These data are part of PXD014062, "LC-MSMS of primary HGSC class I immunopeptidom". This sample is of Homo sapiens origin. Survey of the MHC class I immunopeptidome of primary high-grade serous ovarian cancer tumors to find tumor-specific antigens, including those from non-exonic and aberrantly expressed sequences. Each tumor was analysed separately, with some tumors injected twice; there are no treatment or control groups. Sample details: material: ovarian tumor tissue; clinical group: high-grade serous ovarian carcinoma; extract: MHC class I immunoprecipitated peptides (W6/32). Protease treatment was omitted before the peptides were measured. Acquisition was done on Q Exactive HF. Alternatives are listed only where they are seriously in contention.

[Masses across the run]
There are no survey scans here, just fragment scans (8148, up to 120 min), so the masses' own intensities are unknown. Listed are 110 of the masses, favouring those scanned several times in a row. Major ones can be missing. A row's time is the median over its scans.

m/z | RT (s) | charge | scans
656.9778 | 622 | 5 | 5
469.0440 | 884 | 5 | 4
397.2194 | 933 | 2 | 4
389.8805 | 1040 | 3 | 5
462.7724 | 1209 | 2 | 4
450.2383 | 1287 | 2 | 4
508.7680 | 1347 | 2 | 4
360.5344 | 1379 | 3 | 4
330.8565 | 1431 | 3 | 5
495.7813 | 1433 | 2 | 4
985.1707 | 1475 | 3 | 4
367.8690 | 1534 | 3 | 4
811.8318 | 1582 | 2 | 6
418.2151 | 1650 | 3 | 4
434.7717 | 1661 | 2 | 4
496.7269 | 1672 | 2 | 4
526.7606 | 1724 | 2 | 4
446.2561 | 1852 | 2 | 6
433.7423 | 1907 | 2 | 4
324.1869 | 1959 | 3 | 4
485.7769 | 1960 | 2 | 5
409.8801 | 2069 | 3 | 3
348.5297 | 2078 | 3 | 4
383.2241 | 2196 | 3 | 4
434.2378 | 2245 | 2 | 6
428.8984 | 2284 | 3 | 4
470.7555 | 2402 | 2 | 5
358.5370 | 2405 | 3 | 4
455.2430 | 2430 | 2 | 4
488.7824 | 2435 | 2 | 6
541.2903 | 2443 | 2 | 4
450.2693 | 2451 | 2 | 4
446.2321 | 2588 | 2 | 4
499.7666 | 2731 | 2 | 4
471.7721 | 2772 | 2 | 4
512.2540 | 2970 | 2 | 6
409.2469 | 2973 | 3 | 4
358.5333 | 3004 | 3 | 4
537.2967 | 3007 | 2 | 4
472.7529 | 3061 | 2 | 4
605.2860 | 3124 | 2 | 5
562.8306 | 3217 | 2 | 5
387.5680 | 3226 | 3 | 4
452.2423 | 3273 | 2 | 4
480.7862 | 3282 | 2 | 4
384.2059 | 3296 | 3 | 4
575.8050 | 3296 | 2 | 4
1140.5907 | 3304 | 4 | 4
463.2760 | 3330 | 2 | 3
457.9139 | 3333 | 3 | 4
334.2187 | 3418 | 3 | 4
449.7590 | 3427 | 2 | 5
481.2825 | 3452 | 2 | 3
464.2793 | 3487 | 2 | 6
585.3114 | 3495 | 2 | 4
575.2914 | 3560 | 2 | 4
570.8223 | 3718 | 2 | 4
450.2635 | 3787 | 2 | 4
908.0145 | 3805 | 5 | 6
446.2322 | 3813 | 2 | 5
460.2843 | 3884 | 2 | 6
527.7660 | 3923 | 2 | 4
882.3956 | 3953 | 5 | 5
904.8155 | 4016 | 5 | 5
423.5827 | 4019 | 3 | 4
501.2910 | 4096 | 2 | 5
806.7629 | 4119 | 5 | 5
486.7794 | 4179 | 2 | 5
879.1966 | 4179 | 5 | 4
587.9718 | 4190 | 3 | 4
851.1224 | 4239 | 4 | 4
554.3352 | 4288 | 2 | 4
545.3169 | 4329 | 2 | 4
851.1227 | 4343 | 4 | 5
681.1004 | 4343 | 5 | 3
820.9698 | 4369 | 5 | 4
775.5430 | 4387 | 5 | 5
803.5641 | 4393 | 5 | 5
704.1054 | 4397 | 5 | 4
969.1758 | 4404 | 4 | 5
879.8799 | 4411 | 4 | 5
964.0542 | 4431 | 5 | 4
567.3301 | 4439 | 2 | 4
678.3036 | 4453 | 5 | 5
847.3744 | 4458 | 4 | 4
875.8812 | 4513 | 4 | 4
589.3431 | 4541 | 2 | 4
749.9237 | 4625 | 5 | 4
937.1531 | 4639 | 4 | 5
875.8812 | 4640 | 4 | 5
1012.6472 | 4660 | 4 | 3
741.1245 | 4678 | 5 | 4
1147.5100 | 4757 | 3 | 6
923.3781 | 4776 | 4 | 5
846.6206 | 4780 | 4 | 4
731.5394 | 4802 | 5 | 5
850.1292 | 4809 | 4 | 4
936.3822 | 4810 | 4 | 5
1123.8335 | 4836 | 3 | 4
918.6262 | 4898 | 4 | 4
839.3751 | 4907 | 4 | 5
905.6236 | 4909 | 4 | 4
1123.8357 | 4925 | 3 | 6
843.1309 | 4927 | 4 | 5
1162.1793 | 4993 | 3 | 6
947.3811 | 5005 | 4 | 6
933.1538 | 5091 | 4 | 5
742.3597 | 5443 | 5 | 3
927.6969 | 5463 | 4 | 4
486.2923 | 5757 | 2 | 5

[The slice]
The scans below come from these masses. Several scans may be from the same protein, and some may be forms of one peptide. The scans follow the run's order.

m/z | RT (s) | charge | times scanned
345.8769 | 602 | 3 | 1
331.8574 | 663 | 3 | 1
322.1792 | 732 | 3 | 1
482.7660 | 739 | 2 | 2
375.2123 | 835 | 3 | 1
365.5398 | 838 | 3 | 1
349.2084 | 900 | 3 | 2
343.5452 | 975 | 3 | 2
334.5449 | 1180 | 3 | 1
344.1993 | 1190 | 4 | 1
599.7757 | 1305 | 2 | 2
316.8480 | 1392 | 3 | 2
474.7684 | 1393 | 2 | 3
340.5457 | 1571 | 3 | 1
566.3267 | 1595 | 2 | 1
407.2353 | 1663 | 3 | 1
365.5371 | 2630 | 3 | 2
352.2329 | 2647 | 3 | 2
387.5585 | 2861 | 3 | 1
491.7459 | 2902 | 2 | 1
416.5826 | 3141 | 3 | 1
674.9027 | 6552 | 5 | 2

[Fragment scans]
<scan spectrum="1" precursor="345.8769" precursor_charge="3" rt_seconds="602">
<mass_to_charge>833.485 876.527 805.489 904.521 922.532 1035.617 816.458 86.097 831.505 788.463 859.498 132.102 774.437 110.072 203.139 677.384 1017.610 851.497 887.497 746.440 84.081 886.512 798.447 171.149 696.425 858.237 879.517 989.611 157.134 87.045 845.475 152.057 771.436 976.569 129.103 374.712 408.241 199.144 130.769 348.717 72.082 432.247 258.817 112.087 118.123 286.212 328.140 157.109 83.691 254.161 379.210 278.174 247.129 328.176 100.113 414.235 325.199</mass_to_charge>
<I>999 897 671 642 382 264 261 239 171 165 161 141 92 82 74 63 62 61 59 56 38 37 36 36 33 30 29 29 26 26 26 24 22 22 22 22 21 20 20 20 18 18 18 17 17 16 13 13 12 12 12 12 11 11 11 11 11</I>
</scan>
Shortlist:
1. RPRKTGHAL, 0.99
Labelled peaks:
ion	m/z
b7	833.485
a8	876.527
a7	805.489
b8	904.521
precursor	1035.617
b7-NH3	816.458
imm(L/I)	86.097
y1	132.102
imm(H)	110.072
y2	203.139
internal-PRKTGH	677.384
b8-NH3	887.497
imm(K-NH3)	84.081
b8-H2O	886.512
b6	696.425
y8	879.517
b7-H2O^2	408.241
b6^2	348.717
imm(R-NH3)	112.087
b2	254.161
y4-H2O	379.210

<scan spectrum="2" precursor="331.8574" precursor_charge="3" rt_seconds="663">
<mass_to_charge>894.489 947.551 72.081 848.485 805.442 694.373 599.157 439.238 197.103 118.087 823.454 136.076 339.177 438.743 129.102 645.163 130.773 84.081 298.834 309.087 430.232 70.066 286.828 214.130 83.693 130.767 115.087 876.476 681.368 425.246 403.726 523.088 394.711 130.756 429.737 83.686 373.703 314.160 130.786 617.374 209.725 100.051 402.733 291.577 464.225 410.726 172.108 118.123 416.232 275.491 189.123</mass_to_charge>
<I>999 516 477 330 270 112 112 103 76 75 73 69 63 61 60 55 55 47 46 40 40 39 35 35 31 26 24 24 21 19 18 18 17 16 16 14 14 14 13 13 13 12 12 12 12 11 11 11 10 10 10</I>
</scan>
Shortlist:
1. GRYSGRKAV, 0.99
Labelled peaks:
ion	m/z
imm(V)	72.081
a8	848.485
b7	805.442
b2-NH3	197.103
y1	118.087
imm(Y)	136.076
b6^2	339.177
b8^2	438.743
imm(K-NH3)	84.081
b8-NH3^2	430.232
b2	214.130
b8	876.476
b7-NH3^2	394.711
b8-H2O^2	429.737
y6	617.374
b4	464.225
y2	189.123

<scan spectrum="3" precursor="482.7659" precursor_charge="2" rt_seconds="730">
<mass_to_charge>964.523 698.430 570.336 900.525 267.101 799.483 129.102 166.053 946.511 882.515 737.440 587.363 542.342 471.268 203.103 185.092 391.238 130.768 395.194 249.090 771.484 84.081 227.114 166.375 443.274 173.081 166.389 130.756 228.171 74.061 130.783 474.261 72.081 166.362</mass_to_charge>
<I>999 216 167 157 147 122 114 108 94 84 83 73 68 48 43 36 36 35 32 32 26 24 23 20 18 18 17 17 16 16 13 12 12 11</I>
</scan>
Shortlist:
1. SRAGVVKTM(+15.99), 0.99
Labelled peaks:
ion	m/z
precursor	964.523
b7	698.430
b6	570.336
y2	267.101
b8	799.483
y1	166.053
a6	542.342
b5	471.268
y2-CH4SO	203.103
b8-H2O^2	391.238
y3	395.194
y2-H2O	249.090
a8	771.484
imm(K-NH3)	84.081
b2-NH3	227.114
a5	443.274
imm(T)	74.061
imm(V)	72.081

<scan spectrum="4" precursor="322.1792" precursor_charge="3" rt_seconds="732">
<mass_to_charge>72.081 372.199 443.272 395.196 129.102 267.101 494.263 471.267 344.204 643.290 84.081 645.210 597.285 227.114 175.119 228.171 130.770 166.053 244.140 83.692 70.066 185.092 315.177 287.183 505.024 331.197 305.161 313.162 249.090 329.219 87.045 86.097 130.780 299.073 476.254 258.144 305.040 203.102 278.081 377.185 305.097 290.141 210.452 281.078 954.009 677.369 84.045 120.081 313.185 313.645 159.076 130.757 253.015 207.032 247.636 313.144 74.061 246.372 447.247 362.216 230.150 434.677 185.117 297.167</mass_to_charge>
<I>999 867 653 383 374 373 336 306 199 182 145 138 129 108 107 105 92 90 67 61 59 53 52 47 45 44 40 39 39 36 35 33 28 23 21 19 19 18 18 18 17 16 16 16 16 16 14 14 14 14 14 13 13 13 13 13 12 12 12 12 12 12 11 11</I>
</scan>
Same neutral mass as scan 3, at another charge and at about the same time. The peaks in common include that scan's b5, y1, y2 and y3.
Shortlist:
1. SRAGVVKTM(+15.99), 0.99
Labelled peaks:
ion	m/z
imm(V)	72.081
b4	372.199
a5	443.272
y3	395.196
y2	267.101
y4	494.263
b5	471.267
a4	344.204
imm(K-NH3)	84.081
b2-NH3	227.114
internal-VK	228.171
y1	166.053
b2	244.140
b3	315.177
a3	287.183
y3-CH4SO	331.197
y2-H2O	249.090
internal-VKT	329.219
y4-H2O	476.254
y2-CH4SO	203.102
y3-H2O	377.185
y4^2	247.636
imm(T)	74.061
internal-KT	230.150
y5^2	297.167

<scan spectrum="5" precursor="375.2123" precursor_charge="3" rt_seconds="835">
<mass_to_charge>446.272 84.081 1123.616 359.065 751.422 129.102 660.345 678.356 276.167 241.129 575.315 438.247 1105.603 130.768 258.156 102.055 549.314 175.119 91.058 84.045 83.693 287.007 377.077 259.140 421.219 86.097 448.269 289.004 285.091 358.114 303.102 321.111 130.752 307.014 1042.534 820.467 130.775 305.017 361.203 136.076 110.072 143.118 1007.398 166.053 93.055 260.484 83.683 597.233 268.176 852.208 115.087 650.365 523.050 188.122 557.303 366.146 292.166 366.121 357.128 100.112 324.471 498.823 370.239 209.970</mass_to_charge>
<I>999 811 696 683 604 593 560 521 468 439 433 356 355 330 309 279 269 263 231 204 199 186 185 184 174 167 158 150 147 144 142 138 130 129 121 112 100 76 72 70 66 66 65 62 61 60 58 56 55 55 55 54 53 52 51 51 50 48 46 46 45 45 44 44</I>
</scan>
Shortlist:
1. TRYKEAVTR, 0.99
Labelled peaks:
ion	m/z
y4	446.272
imm(K-NH3)	84.081
precursor	1123.616
b5-H2O	660.345
b5	678.356
y2	276.167
b2-NH3	241.129
y5	575.315
b2	258.156
imm(E)	102.055
b4	549.314
y1	175.119
imm(E-H2O)	84.045
y2-NH3	259.140
b3	421.219
internal-RYK	448.269
imm(Y)	136.076
a5	650.365
y3^2	188.122
y5-H2O	557.303

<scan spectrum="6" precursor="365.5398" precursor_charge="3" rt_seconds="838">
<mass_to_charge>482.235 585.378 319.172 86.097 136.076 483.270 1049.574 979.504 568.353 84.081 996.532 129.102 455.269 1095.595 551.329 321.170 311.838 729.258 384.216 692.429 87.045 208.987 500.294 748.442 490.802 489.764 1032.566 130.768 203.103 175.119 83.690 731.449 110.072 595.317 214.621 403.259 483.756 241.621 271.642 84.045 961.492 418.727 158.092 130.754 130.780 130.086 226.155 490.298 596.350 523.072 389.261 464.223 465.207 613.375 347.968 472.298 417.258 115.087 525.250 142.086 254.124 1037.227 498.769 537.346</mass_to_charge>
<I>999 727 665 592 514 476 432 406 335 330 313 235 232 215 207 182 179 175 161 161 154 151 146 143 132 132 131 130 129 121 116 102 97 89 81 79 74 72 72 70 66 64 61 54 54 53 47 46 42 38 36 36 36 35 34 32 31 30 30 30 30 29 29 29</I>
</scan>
Shortlist:
1. KRSQIYGSR, 0.99
Labelled peaks:
ion	m/z
y4	482.235
a5	585.378
y3	319.172
imm(L/I)	86.097
imm(Y)	136.076
b4-NH3	483.270
imm(K-NH3)	84.081
b4	500.294
y1	175.119
y5	595.317
y8^2	483.756
y4^2	241.621
imm(Q-NH3)	84.045
y1-NH3	158.092
b5-NH3	596.350
y4-H2O	464.223
y4-NH3	465.207
b5	613.375
a4	472.298

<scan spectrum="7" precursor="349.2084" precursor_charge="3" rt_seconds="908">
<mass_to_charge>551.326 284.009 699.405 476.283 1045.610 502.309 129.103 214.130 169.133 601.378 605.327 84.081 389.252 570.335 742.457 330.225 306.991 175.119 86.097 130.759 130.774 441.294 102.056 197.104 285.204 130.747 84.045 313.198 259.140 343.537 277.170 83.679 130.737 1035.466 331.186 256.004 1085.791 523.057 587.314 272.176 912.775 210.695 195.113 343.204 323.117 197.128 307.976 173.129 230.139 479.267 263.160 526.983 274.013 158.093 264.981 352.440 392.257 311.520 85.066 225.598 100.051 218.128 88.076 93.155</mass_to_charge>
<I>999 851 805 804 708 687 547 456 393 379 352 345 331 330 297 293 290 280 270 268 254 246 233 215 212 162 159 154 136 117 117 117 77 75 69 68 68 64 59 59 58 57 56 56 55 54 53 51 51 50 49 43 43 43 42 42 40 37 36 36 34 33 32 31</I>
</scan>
Shortlist:
1. GRVKESITR, 0.99
Labelled peaks:
ion	m/z
y4	476.283
precursor	1045.610
b2	214.130
y5	605.327
imm(K-NH3)	84.081
y3	389.252
b5	570.335
y1	175.119
imm(L/I)	86.097
b4	441.294
imm(E)	102.056
b2-NH3	197.104
a3	285.204
imm(E-H2O)	84.045
b3	313.198
y2-NH3	259.140
precursor-NH3^3	343.537
y5-H2O	587.314
precursor-H2O^3	343.204
y1-NH3	158.093

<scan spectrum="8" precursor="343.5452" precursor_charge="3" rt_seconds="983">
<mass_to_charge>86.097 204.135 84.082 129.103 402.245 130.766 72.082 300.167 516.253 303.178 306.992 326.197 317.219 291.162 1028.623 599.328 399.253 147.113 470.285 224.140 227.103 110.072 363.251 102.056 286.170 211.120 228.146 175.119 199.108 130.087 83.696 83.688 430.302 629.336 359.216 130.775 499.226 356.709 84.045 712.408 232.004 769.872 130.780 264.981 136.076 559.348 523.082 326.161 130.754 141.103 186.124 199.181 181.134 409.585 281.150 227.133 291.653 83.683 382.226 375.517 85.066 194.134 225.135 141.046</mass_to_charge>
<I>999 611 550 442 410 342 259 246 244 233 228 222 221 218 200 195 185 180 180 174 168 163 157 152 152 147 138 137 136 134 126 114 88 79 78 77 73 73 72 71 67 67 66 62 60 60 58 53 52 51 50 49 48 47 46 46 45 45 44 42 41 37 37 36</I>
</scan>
Shortlist:
1. ARNKELIGK, 0.98
Labelled peaks:
ion	m/z
imm(L/I)	86.097
y2	204.135
imm(K-NH3)	84.082
y1-H2O	129.103
b5^2	300.167
y3	317.219
b5-H2O^2	291.162
precursor	1028.623
b5	599.328
y1	147.113
b4	470.285
imm(E)	102.056
b2-NH3	211.120
b2	228.146
y1-NH3	130.087
y4	430.302
b6^2	356.709
imm(E-H2O)	84.045
b6	712.408
y5	559.348
y2-H2O	186.124
b4-NH3^2	227.133
b5-NH3^2	291.653

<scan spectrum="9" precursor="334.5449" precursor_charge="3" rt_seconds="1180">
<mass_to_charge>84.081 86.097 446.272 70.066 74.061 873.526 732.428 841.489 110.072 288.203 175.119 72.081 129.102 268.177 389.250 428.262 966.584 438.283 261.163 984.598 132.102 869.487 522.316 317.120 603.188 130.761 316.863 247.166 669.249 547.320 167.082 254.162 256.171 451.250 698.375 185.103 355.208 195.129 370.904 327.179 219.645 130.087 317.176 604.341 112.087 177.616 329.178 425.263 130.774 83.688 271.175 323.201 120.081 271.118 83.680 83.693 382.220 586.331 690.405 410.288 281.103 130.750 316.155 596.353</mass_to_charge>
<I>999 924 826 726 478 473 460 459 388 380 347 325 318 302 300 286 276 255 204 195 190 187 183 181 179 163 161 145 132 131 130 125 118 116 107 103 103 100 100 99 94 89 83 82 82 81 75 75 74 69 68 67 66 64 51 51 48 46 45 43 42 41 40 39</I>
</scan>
Shortlist:
1. KRLGTGTLR, 0.99
Labelled peaks:
ion	m/z
imm(K-NH3)	84.081
imm(L/I)	86.097
y4	446.272
imm(T)	74.061
y8	873.526
y2	288.203
y1	175.119
b2-NH3	268.177
y3	389.250
y4-H2O	428.262
b4-NH3	438.283
y5	547.320
y3^2	195.129
b4-NH3^2	219.645
y6	604.341
imm(R-NH3)	112.087
y2-NH3	271.175
y6-H2O	586.331
b6-NH3	596.353

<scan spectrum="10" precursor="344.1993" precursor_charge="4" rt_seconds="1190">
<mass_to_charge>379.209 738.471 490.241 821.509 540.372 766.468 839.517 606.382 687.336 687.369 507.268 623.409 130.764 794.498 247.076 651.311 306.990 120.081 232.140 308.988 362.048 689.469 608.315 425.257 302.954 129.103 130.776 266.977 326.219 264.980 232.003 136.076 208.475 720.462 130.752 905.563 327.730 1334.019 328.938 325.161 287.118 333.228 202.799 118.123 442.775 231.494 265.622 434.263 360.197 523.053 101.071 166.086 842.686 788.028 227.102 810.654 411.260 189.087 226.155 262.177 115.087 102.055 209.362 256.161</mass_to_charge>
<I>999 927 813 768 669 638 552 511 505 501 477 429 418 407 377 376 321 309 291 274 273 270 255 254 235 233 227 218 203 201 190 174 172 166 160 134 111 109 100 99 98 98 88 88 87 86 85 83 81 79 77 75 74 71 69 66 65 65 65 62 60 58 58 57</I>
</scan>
Shortlist:
1. RRVKPETQGRF, 0.99
Labelled peaks:
ion	m/z
y3	379.209
a6	738.471
y4-NH3	490.241
b4	540.372
b6	766.468
y4	507.268
imm(F)	120.081
y5	608.315
b7-H2O^2	425.257
b7^2	434.263
imm(Q)	101.071
y1	166.086
b4-NH3^2	262.177
imm(E)	102.055
b6^3	256.161

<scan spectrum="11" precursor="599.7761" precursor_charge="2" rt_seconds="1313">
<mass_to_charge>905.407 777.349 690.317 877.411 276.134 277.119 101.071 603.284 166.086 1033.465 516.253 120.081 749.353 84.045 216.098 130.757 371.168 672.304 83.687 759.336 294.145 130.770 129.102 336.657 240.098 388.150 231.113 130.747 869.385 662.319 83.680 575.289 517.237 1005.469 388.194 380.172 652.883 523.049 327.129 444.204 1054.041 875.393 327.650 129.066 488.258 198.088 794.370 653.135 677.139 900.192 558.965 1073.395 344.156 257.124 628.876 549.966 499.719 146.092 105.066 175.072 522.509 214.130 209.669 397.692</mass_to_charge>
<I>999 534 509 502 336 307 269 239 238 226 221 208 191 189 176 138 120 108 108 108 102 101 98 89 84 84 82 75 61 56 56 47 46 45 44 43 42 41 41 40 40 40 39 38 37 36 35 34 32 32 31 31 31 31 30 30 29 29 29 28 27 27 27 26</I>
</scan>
Shortlist:
1. GRSSQSSSQQF, 0.99
Labelled peaks:
ion	m/z
b9	905.407
b8	777.349
b7	690.317
a9	877.411
y2-H2O	276.134
y2-NH3	277.119
imm(Q)	101.071
b6	603.284
y1	166.086
b10	1033.465
b5	516.253
imm(F)	120.081
a8	749.353
imm(Q-NH3)	84.045
internal-SQ	216.098
b4-NH3	371.168
b7-H2O	672.304
b8-H2O	759.336
y2	294.145
b7-H2O^2	336.657
a7	662.319
a6	575.289
b10^2	517.237
a10	1005.469
b4	388.194
b8-H2O^2	380.172
b9-H2O^2	444.204
a5	488.258
internal-SQ-H2O	198.088
internal-SQQ	344.156
internal-QQ	257.124
internal-SS	175.072
b2	214.130

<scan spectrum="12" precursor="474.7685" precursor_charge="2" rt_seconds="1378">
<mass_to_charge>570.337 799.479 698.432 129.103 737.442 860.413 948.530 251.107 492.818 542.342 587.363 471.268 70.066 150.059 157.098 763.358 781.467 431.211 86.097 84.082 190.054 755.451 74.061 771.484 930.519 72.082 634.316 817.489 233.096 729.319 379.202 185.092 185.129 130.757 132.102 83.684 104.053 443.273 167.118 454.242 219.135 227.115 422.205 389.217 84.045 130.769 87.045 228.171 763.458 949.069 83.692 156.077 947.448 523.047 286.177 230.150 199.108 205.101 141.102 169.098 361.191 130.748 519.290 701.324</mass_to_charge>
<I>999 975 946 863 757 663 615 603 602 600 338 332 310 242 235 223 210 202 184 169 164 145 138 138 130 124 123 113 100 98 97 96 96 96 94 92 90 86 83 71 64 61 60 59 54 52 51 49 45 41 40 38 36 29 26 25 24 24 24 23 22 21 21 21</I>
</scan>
Against scan 4, the neutral mass is about 15.99 Da lighter. Recurring here: scan 4's b5. Moved by the same mass: that scan's y1 to 150.059, y2 to 251.107, y3 to 379.202.
Shortlist:
1. SRAGVVKTM, 0.99
Labelled peaks:
ion	m/z
b6	570.337
b8	799.479
b7	698.432
precursor	948.530
y2	251.107
a6	542.342
b5	471.268
y1	150.059
b8-H2O	781.467
imm(K-NH3)	84.082
imm(T)	74.061
a8	771.484
imm(V)	72.082
y2-H2O	233.096
y3	379.202
imm(M)	104.053
a5	443.273
b5-NH3	454.242
b2-NH3	227.115
y3-H2O	361.191

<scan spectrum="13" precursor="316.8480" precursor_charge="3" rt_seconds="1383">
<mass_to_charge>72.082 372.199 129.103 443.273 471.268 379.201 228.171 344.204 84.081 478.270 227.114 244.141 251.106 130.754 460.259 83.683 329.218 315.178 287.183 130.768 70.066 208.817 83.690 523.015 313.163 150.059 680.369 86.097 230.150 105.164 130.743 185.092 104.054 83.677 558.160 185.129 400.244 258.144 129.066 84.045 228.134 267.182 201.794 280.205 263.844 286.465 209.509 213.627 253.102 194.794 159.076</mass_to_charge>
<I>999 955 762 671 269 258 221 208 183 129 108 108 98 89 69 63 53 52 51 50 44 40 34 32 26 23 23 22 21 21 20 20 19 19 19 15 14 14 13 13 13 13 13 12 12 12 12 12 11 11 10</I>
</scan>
Same neutral mass as scan 12, at another charge and at about the same time. The peaks in common include that scan's b5, y1, y2 and y3.
Shortlist:
1. SRAGVVKTM, 0.99
Labelled peaks:
ion	m/z
imm(V)	72.082
b4	372.199
a5	443.273
b5	471.268
y3	379.201
internal-VK	228.171
a4	344.204
imm(K-NH3)	84.081
y4	478.270
b2-NH3	227.114
b2	244.141
y2	251.106
y4-H2O	460.259
internal-VKT	329.218
b3	315.178
a3	287.183
y1	150.059
internal-KT	230.150
imm(M)	104.054
b8^2	400.244
internal-AG	129.066
internal-AGV	228.134

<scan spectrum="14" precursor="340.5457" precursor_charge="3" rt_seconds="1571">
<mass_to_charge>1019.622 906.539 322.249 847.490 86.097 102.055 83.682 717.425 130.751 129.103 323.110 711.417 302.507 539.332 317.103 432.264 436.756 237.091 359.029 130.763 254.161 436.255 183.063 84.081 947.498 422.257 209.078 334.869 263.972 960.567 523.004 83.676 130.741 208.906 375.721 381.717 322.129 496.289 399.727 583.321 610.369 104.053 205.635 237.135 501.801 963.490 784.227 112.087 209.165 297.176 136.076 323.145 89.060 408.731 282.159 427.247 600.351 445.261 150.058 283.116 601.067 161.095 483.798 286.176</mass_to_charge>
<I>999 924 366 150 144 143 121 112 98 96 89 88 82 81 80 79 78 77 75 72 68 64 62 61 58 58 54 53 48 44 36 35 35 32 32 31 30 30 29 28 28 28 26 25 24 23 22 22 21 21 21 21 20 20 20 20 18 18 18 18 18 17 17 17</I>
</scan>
Shortlist:
1. RPRAPRPGL, 0.90
Labelled peaks:
ion	m/z
precursor	1019.622
imm(L/I)	86.097
b6-NH3	717.425
y5	539.332
y8^2	432.264
b2	254.161
b8-NH3^2	436.255
precursor-NH3^3	334.869
y6	610.369
b3^2	205.635
b2-NH3	237.135
imm(R-NH3)	112.087
y6-NH3^2	297.176
y3	286.176

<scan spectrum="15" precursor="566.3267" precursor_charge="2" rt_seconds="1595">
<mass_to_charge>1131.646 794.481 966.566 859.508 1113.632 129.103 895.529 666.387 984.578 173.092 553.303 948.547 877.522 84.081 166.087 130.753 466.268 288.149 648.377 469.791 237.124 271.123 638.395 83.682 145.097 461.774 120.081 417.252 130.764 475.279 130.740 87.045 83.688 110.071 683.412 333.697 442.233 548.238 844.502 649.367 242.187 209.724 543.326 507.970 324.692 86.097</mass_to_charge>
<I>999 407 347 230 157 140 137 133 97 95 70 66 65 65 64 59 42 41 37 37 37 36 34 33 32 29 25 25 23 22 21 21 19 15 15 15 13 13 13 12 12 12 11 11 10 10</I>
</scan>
Shortlist:
1. MRHKLKTAF, 0.99
Labelled peaks:
ion	m/z
precursor	1131.646
b6	794.481
b8	966.566
b7	895.529
b5	666.387
internal-TA	173.092
b4	553.303
b7-H2O	877.522
imm(K-NH3)	84.081
y1	166.087
y4	466.268
b2	288.149
b5-H2O	648.377
y2	237.124
b2-NH3	271.123
a5	638.395
internal-TA-CO	145.097
imm(F)	120.081
b8-NH3^2	475.279
imm(H)	110.071
b5^2	333.697
y7	844.502
internal-KL	242.187
b5-H2O^2	324.692
imm(L/I)	86.097

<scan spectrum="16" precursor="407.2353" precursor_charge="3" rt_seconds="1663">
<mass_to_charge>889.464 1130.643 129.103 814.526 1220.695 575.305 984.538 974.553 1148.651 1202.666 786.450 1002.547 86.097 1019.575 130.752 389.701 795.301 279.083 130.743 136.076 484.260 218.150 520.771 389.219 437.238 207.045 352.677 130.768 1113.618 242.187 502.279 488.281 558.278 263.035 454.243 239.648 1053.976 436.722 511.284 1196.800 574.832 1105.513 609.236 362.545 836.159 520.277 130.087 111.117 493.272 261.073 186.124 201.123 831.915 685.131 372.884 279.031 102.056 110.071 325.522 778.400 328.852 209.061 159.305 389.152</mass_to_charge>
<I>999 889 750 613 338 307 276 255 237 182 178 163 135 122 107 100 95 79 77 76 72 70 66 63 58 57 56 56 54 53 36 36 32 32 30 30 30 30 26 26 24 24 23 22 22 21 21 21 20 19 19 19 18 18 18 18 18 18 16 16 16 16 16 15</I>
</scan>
Shortlist:
1. RRFDEGKLKA, 0.99
Labelled peaks:
ion	m/z
b7	889.464
b9	1130.643
b4	575.305
b8-H2O	984.538
a8	974.553
b8	1002.547
imm(L/I)	86.097
y2	218.150
b5^2	352.677
b9-NH3	1113.618
internal-KL	242.187
b4-NH3	558.278
y8^2	454.243
b7-NH3^2	436.722
internal-GK	186.124
y2-NH3	201.123
imm(E)	102.056

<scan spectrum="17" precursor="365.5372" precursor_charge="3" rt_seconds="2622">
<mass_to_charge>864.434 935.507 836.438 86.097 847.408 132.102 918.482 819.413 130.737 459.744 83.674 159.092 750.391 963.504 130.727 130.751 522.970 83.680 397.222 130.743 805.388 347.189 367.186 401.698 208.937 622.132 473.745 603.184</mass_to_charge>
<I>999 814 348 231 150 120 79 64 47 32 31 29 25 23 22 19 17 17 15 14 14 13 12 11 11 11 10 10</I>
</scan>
Shortlist:
1. RRHWGGNVL, 0.99
Labelled peaks:
ion	m/z
b7	864.434
a8	935.507
a7	836.438
imm(L/I)	86.097
b7-NH3	847.408
y1	132.102
imm(W)	159.092
b6	750.391
b8	963.504
b5^2	347.189
b6-NH3^2	367.186
b8-NH3^2	473.745

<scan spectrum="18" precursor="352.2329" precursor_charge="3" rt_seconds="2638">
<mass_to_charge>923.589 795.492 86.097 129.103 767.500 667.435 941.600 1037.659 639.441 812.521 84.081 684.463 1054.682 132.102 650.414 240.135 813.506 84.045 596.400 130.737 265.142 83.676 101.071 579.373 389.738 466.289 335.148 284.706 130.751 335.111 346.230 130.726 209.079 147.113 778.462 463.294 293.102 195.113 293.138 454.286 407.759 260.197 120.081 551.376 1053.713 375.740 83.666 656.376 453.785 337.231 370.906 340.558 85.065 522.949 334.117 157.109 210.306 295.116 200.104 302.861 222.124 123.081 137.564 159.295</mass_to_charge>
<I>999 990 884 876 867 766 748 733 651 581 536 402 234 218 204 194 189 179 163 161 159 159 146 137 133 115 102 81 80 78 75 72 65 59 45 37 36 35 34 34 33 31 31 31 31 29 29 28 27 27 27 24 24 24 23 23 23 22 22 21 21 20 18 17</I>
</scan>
Shortlist:
1. RRLGLAQKL, 0.90
Labelled peaks:
ion	m/z
b8	923.589
b7	795.492
imm(L/I)	86.097
a7	767.500
b6	667.435
a6	639.441
imm(K-NH3)	84.081
precursor	1054.682
y1	132.102
b6-NH3	650.414
imm(Q-NH3)	84.045
b5	596.400
imm(Q)	101.071
b5-NH3	579.373
b7-NH3^2	389.738
b4-NH3	466.289
precursor-H2O^3	346.230
b7-NH3	778.462
y2	260.197
b8-NH3^2	453.785
b2^2	157.109

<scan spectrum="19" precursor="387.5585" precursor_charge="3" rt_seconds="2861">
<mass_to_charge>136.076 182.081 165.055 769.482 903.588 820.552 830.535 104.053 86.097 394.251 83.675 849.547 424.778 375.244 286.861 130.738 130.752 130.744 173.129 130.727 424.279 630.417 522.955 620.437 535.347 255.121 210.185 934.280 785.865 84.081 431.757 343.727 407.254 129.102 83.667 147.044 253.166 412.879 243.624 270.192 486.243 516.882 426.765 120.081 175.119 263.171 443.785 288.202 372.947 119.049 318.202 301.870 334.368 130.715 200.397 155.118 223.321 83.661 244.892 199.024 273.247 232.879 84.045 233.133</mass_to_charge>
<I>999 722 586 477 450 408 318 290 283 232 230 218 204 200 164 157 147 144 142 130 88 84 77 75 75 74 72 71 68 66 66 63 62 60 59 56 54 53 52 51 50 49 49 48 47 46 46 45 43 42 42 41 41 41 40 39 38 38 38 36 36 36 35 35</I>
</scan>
Shortlist:
1. LRHKLTVMY, 0.99
Labelled peaks:
ion	m/z
imm(Y)	136.076
y1	182.081
b7-H2O	830.535
imm(M)	104.053
imm(L/I)	86.097
b7^2	424.778
b6^2	375.244
b5-H2O	630.417
b4	535.347
imm(K-NH3)	84.081
b3	407.254
b2-NH3	253.166
b2	270.192

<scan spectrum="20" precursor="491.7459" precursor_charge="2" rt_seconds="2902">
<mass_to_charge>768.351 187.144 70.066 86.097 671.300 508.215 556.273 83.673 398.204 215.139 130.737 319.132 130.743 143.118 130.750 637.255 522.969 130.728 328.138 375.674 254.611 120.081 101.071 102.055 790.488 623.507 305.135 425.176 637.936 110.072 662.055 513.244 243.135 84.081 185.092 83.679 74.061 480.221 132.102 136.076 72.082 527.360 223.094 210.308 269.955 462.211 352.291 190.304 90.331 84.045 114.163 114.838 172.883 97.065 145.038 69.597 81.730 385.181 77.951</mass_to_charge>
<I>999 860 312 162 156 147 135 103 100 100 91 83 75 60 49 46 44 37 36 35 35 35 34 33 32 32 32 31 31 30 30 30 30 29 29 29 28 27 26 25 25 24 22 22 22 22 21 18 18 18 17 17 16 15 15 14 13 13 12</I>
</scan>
Shortlist:
1. TLPDGTHEL, 0.99
Labelled peaks:
ion	m/z
y7	768.351
a2	187.144
imm(P)	70.066
imm(L/I)	86.097
y6	671.300
internal-PDGTH	508.215
y5	556.273
y3	398.204
b2	215.139
internal-PDGTHE	637.255
y7-H2O^2	375.674
imm(E)	102.055
internal-GTHE	425.176
imm(H)	110.072
y2-H2O	243.135
a1	74.061
y1	132.102
imm(E-H2O)	84.045

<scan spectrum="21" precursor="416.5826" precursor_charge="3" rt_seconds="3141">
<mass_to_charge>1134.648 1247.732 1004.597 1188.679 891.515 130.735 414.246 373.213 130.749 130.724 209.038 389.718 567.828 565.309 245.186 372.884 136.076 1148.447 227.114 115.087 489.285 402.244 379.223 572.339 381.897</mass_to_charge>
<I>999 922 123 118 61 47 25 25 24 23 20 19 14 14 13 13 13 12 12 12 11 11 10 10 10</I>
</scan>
Shortlist:
1. SRLGLRYNRL, 0.90
Labelled peaks:
ion	m/z
precursor	1247.732
y8	1004.597
y7	891.515
b4	414.246
y4	565.309
imm(Y)	136.076
b2-NH3	227.114
y3	402.244
y9-NH3^2	572.339

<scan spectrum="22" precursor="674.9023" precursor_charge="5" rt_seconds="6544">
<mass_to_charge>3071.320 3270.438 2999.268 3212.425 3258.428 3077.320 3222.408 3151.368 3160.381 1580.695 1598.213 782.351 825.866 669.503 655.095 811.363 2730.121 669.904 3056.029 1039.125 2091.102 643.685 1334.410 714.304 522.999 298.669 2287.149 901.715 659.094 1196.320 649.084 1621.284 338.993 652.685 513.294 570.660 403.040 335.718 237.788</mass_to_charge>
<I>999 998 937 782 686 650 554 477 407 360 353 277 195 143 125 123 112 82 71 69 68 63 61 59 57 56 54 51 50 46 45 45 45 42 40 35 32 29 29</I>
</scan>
Shortlist: unidentified

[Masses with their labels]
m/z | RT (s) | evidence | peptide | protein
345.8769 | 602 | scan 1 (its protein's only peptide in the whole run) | RPRKTGHAL | ENC1 (rests on one peptide)
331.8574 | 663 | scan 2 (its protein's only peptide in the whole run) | GRYSGRKAV | RPL27 (rests on one peptide)
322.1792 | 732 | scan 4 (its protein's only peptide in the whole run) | SRAGVVKTM(+15.99) | FOS (rests on one peptide)
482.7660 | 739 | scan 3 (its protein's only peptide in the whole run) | SRAGVVKTM(+15.99) | FOS (rests on one peptide)
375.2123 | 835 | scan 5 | TRYKEAVTR | SYNE2
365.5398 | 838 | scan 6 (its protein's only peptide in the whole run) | KRSQIYGSR | XRCC6 (rests on one peptide)
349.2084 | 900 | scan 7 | GRVKESITR | FLNA (or a close relative)
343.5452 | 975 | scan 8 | ARNKELIGK | CTNND1
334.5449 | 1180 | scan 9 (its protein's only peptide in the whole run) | KRLGTGTLR | TIPARP (rests on one peptide)
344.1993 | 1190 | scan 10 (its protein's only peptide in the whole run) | RRVKPETQGRF | SIGLEC5 (or a close relative) (rests on one peptide)
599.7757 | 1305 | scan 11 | GRSSQSSSQQF | DDX17
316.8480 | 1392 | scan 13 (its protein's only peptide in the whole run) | SRAGVVKTM | FOS (rests on one peptide)
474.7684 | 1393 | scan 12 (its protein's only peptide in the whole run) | SRAGVVKTM | FOS (rests on one peptide)
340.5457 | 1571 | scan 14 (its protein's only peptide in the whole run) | RPRAPRPGL | KANK3 (rests on one peptide)
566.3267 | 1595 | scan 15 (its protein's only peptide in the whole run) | MRHKLKTAF | SUPT16H (rests on one peptide)
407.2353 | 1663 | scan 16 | RRFDEGKLKA | CNN3
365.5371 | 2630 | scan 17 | RRHWGGNVL | RPL7A
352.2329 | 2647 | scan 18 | RRLGLAQKL | NAA10 (or a close relative)
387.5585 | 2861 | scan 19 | LRHKLTVMY | TRIM25
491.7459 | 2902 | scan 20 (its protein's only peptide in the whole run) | TLPDGTHEL | DOCK4 (rests on one peptide)
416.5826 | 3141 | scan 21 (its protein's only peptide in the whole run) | SRLGLRYNRL | SHOC2 (rests on one peptide)
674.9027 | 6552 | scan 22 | unknown | -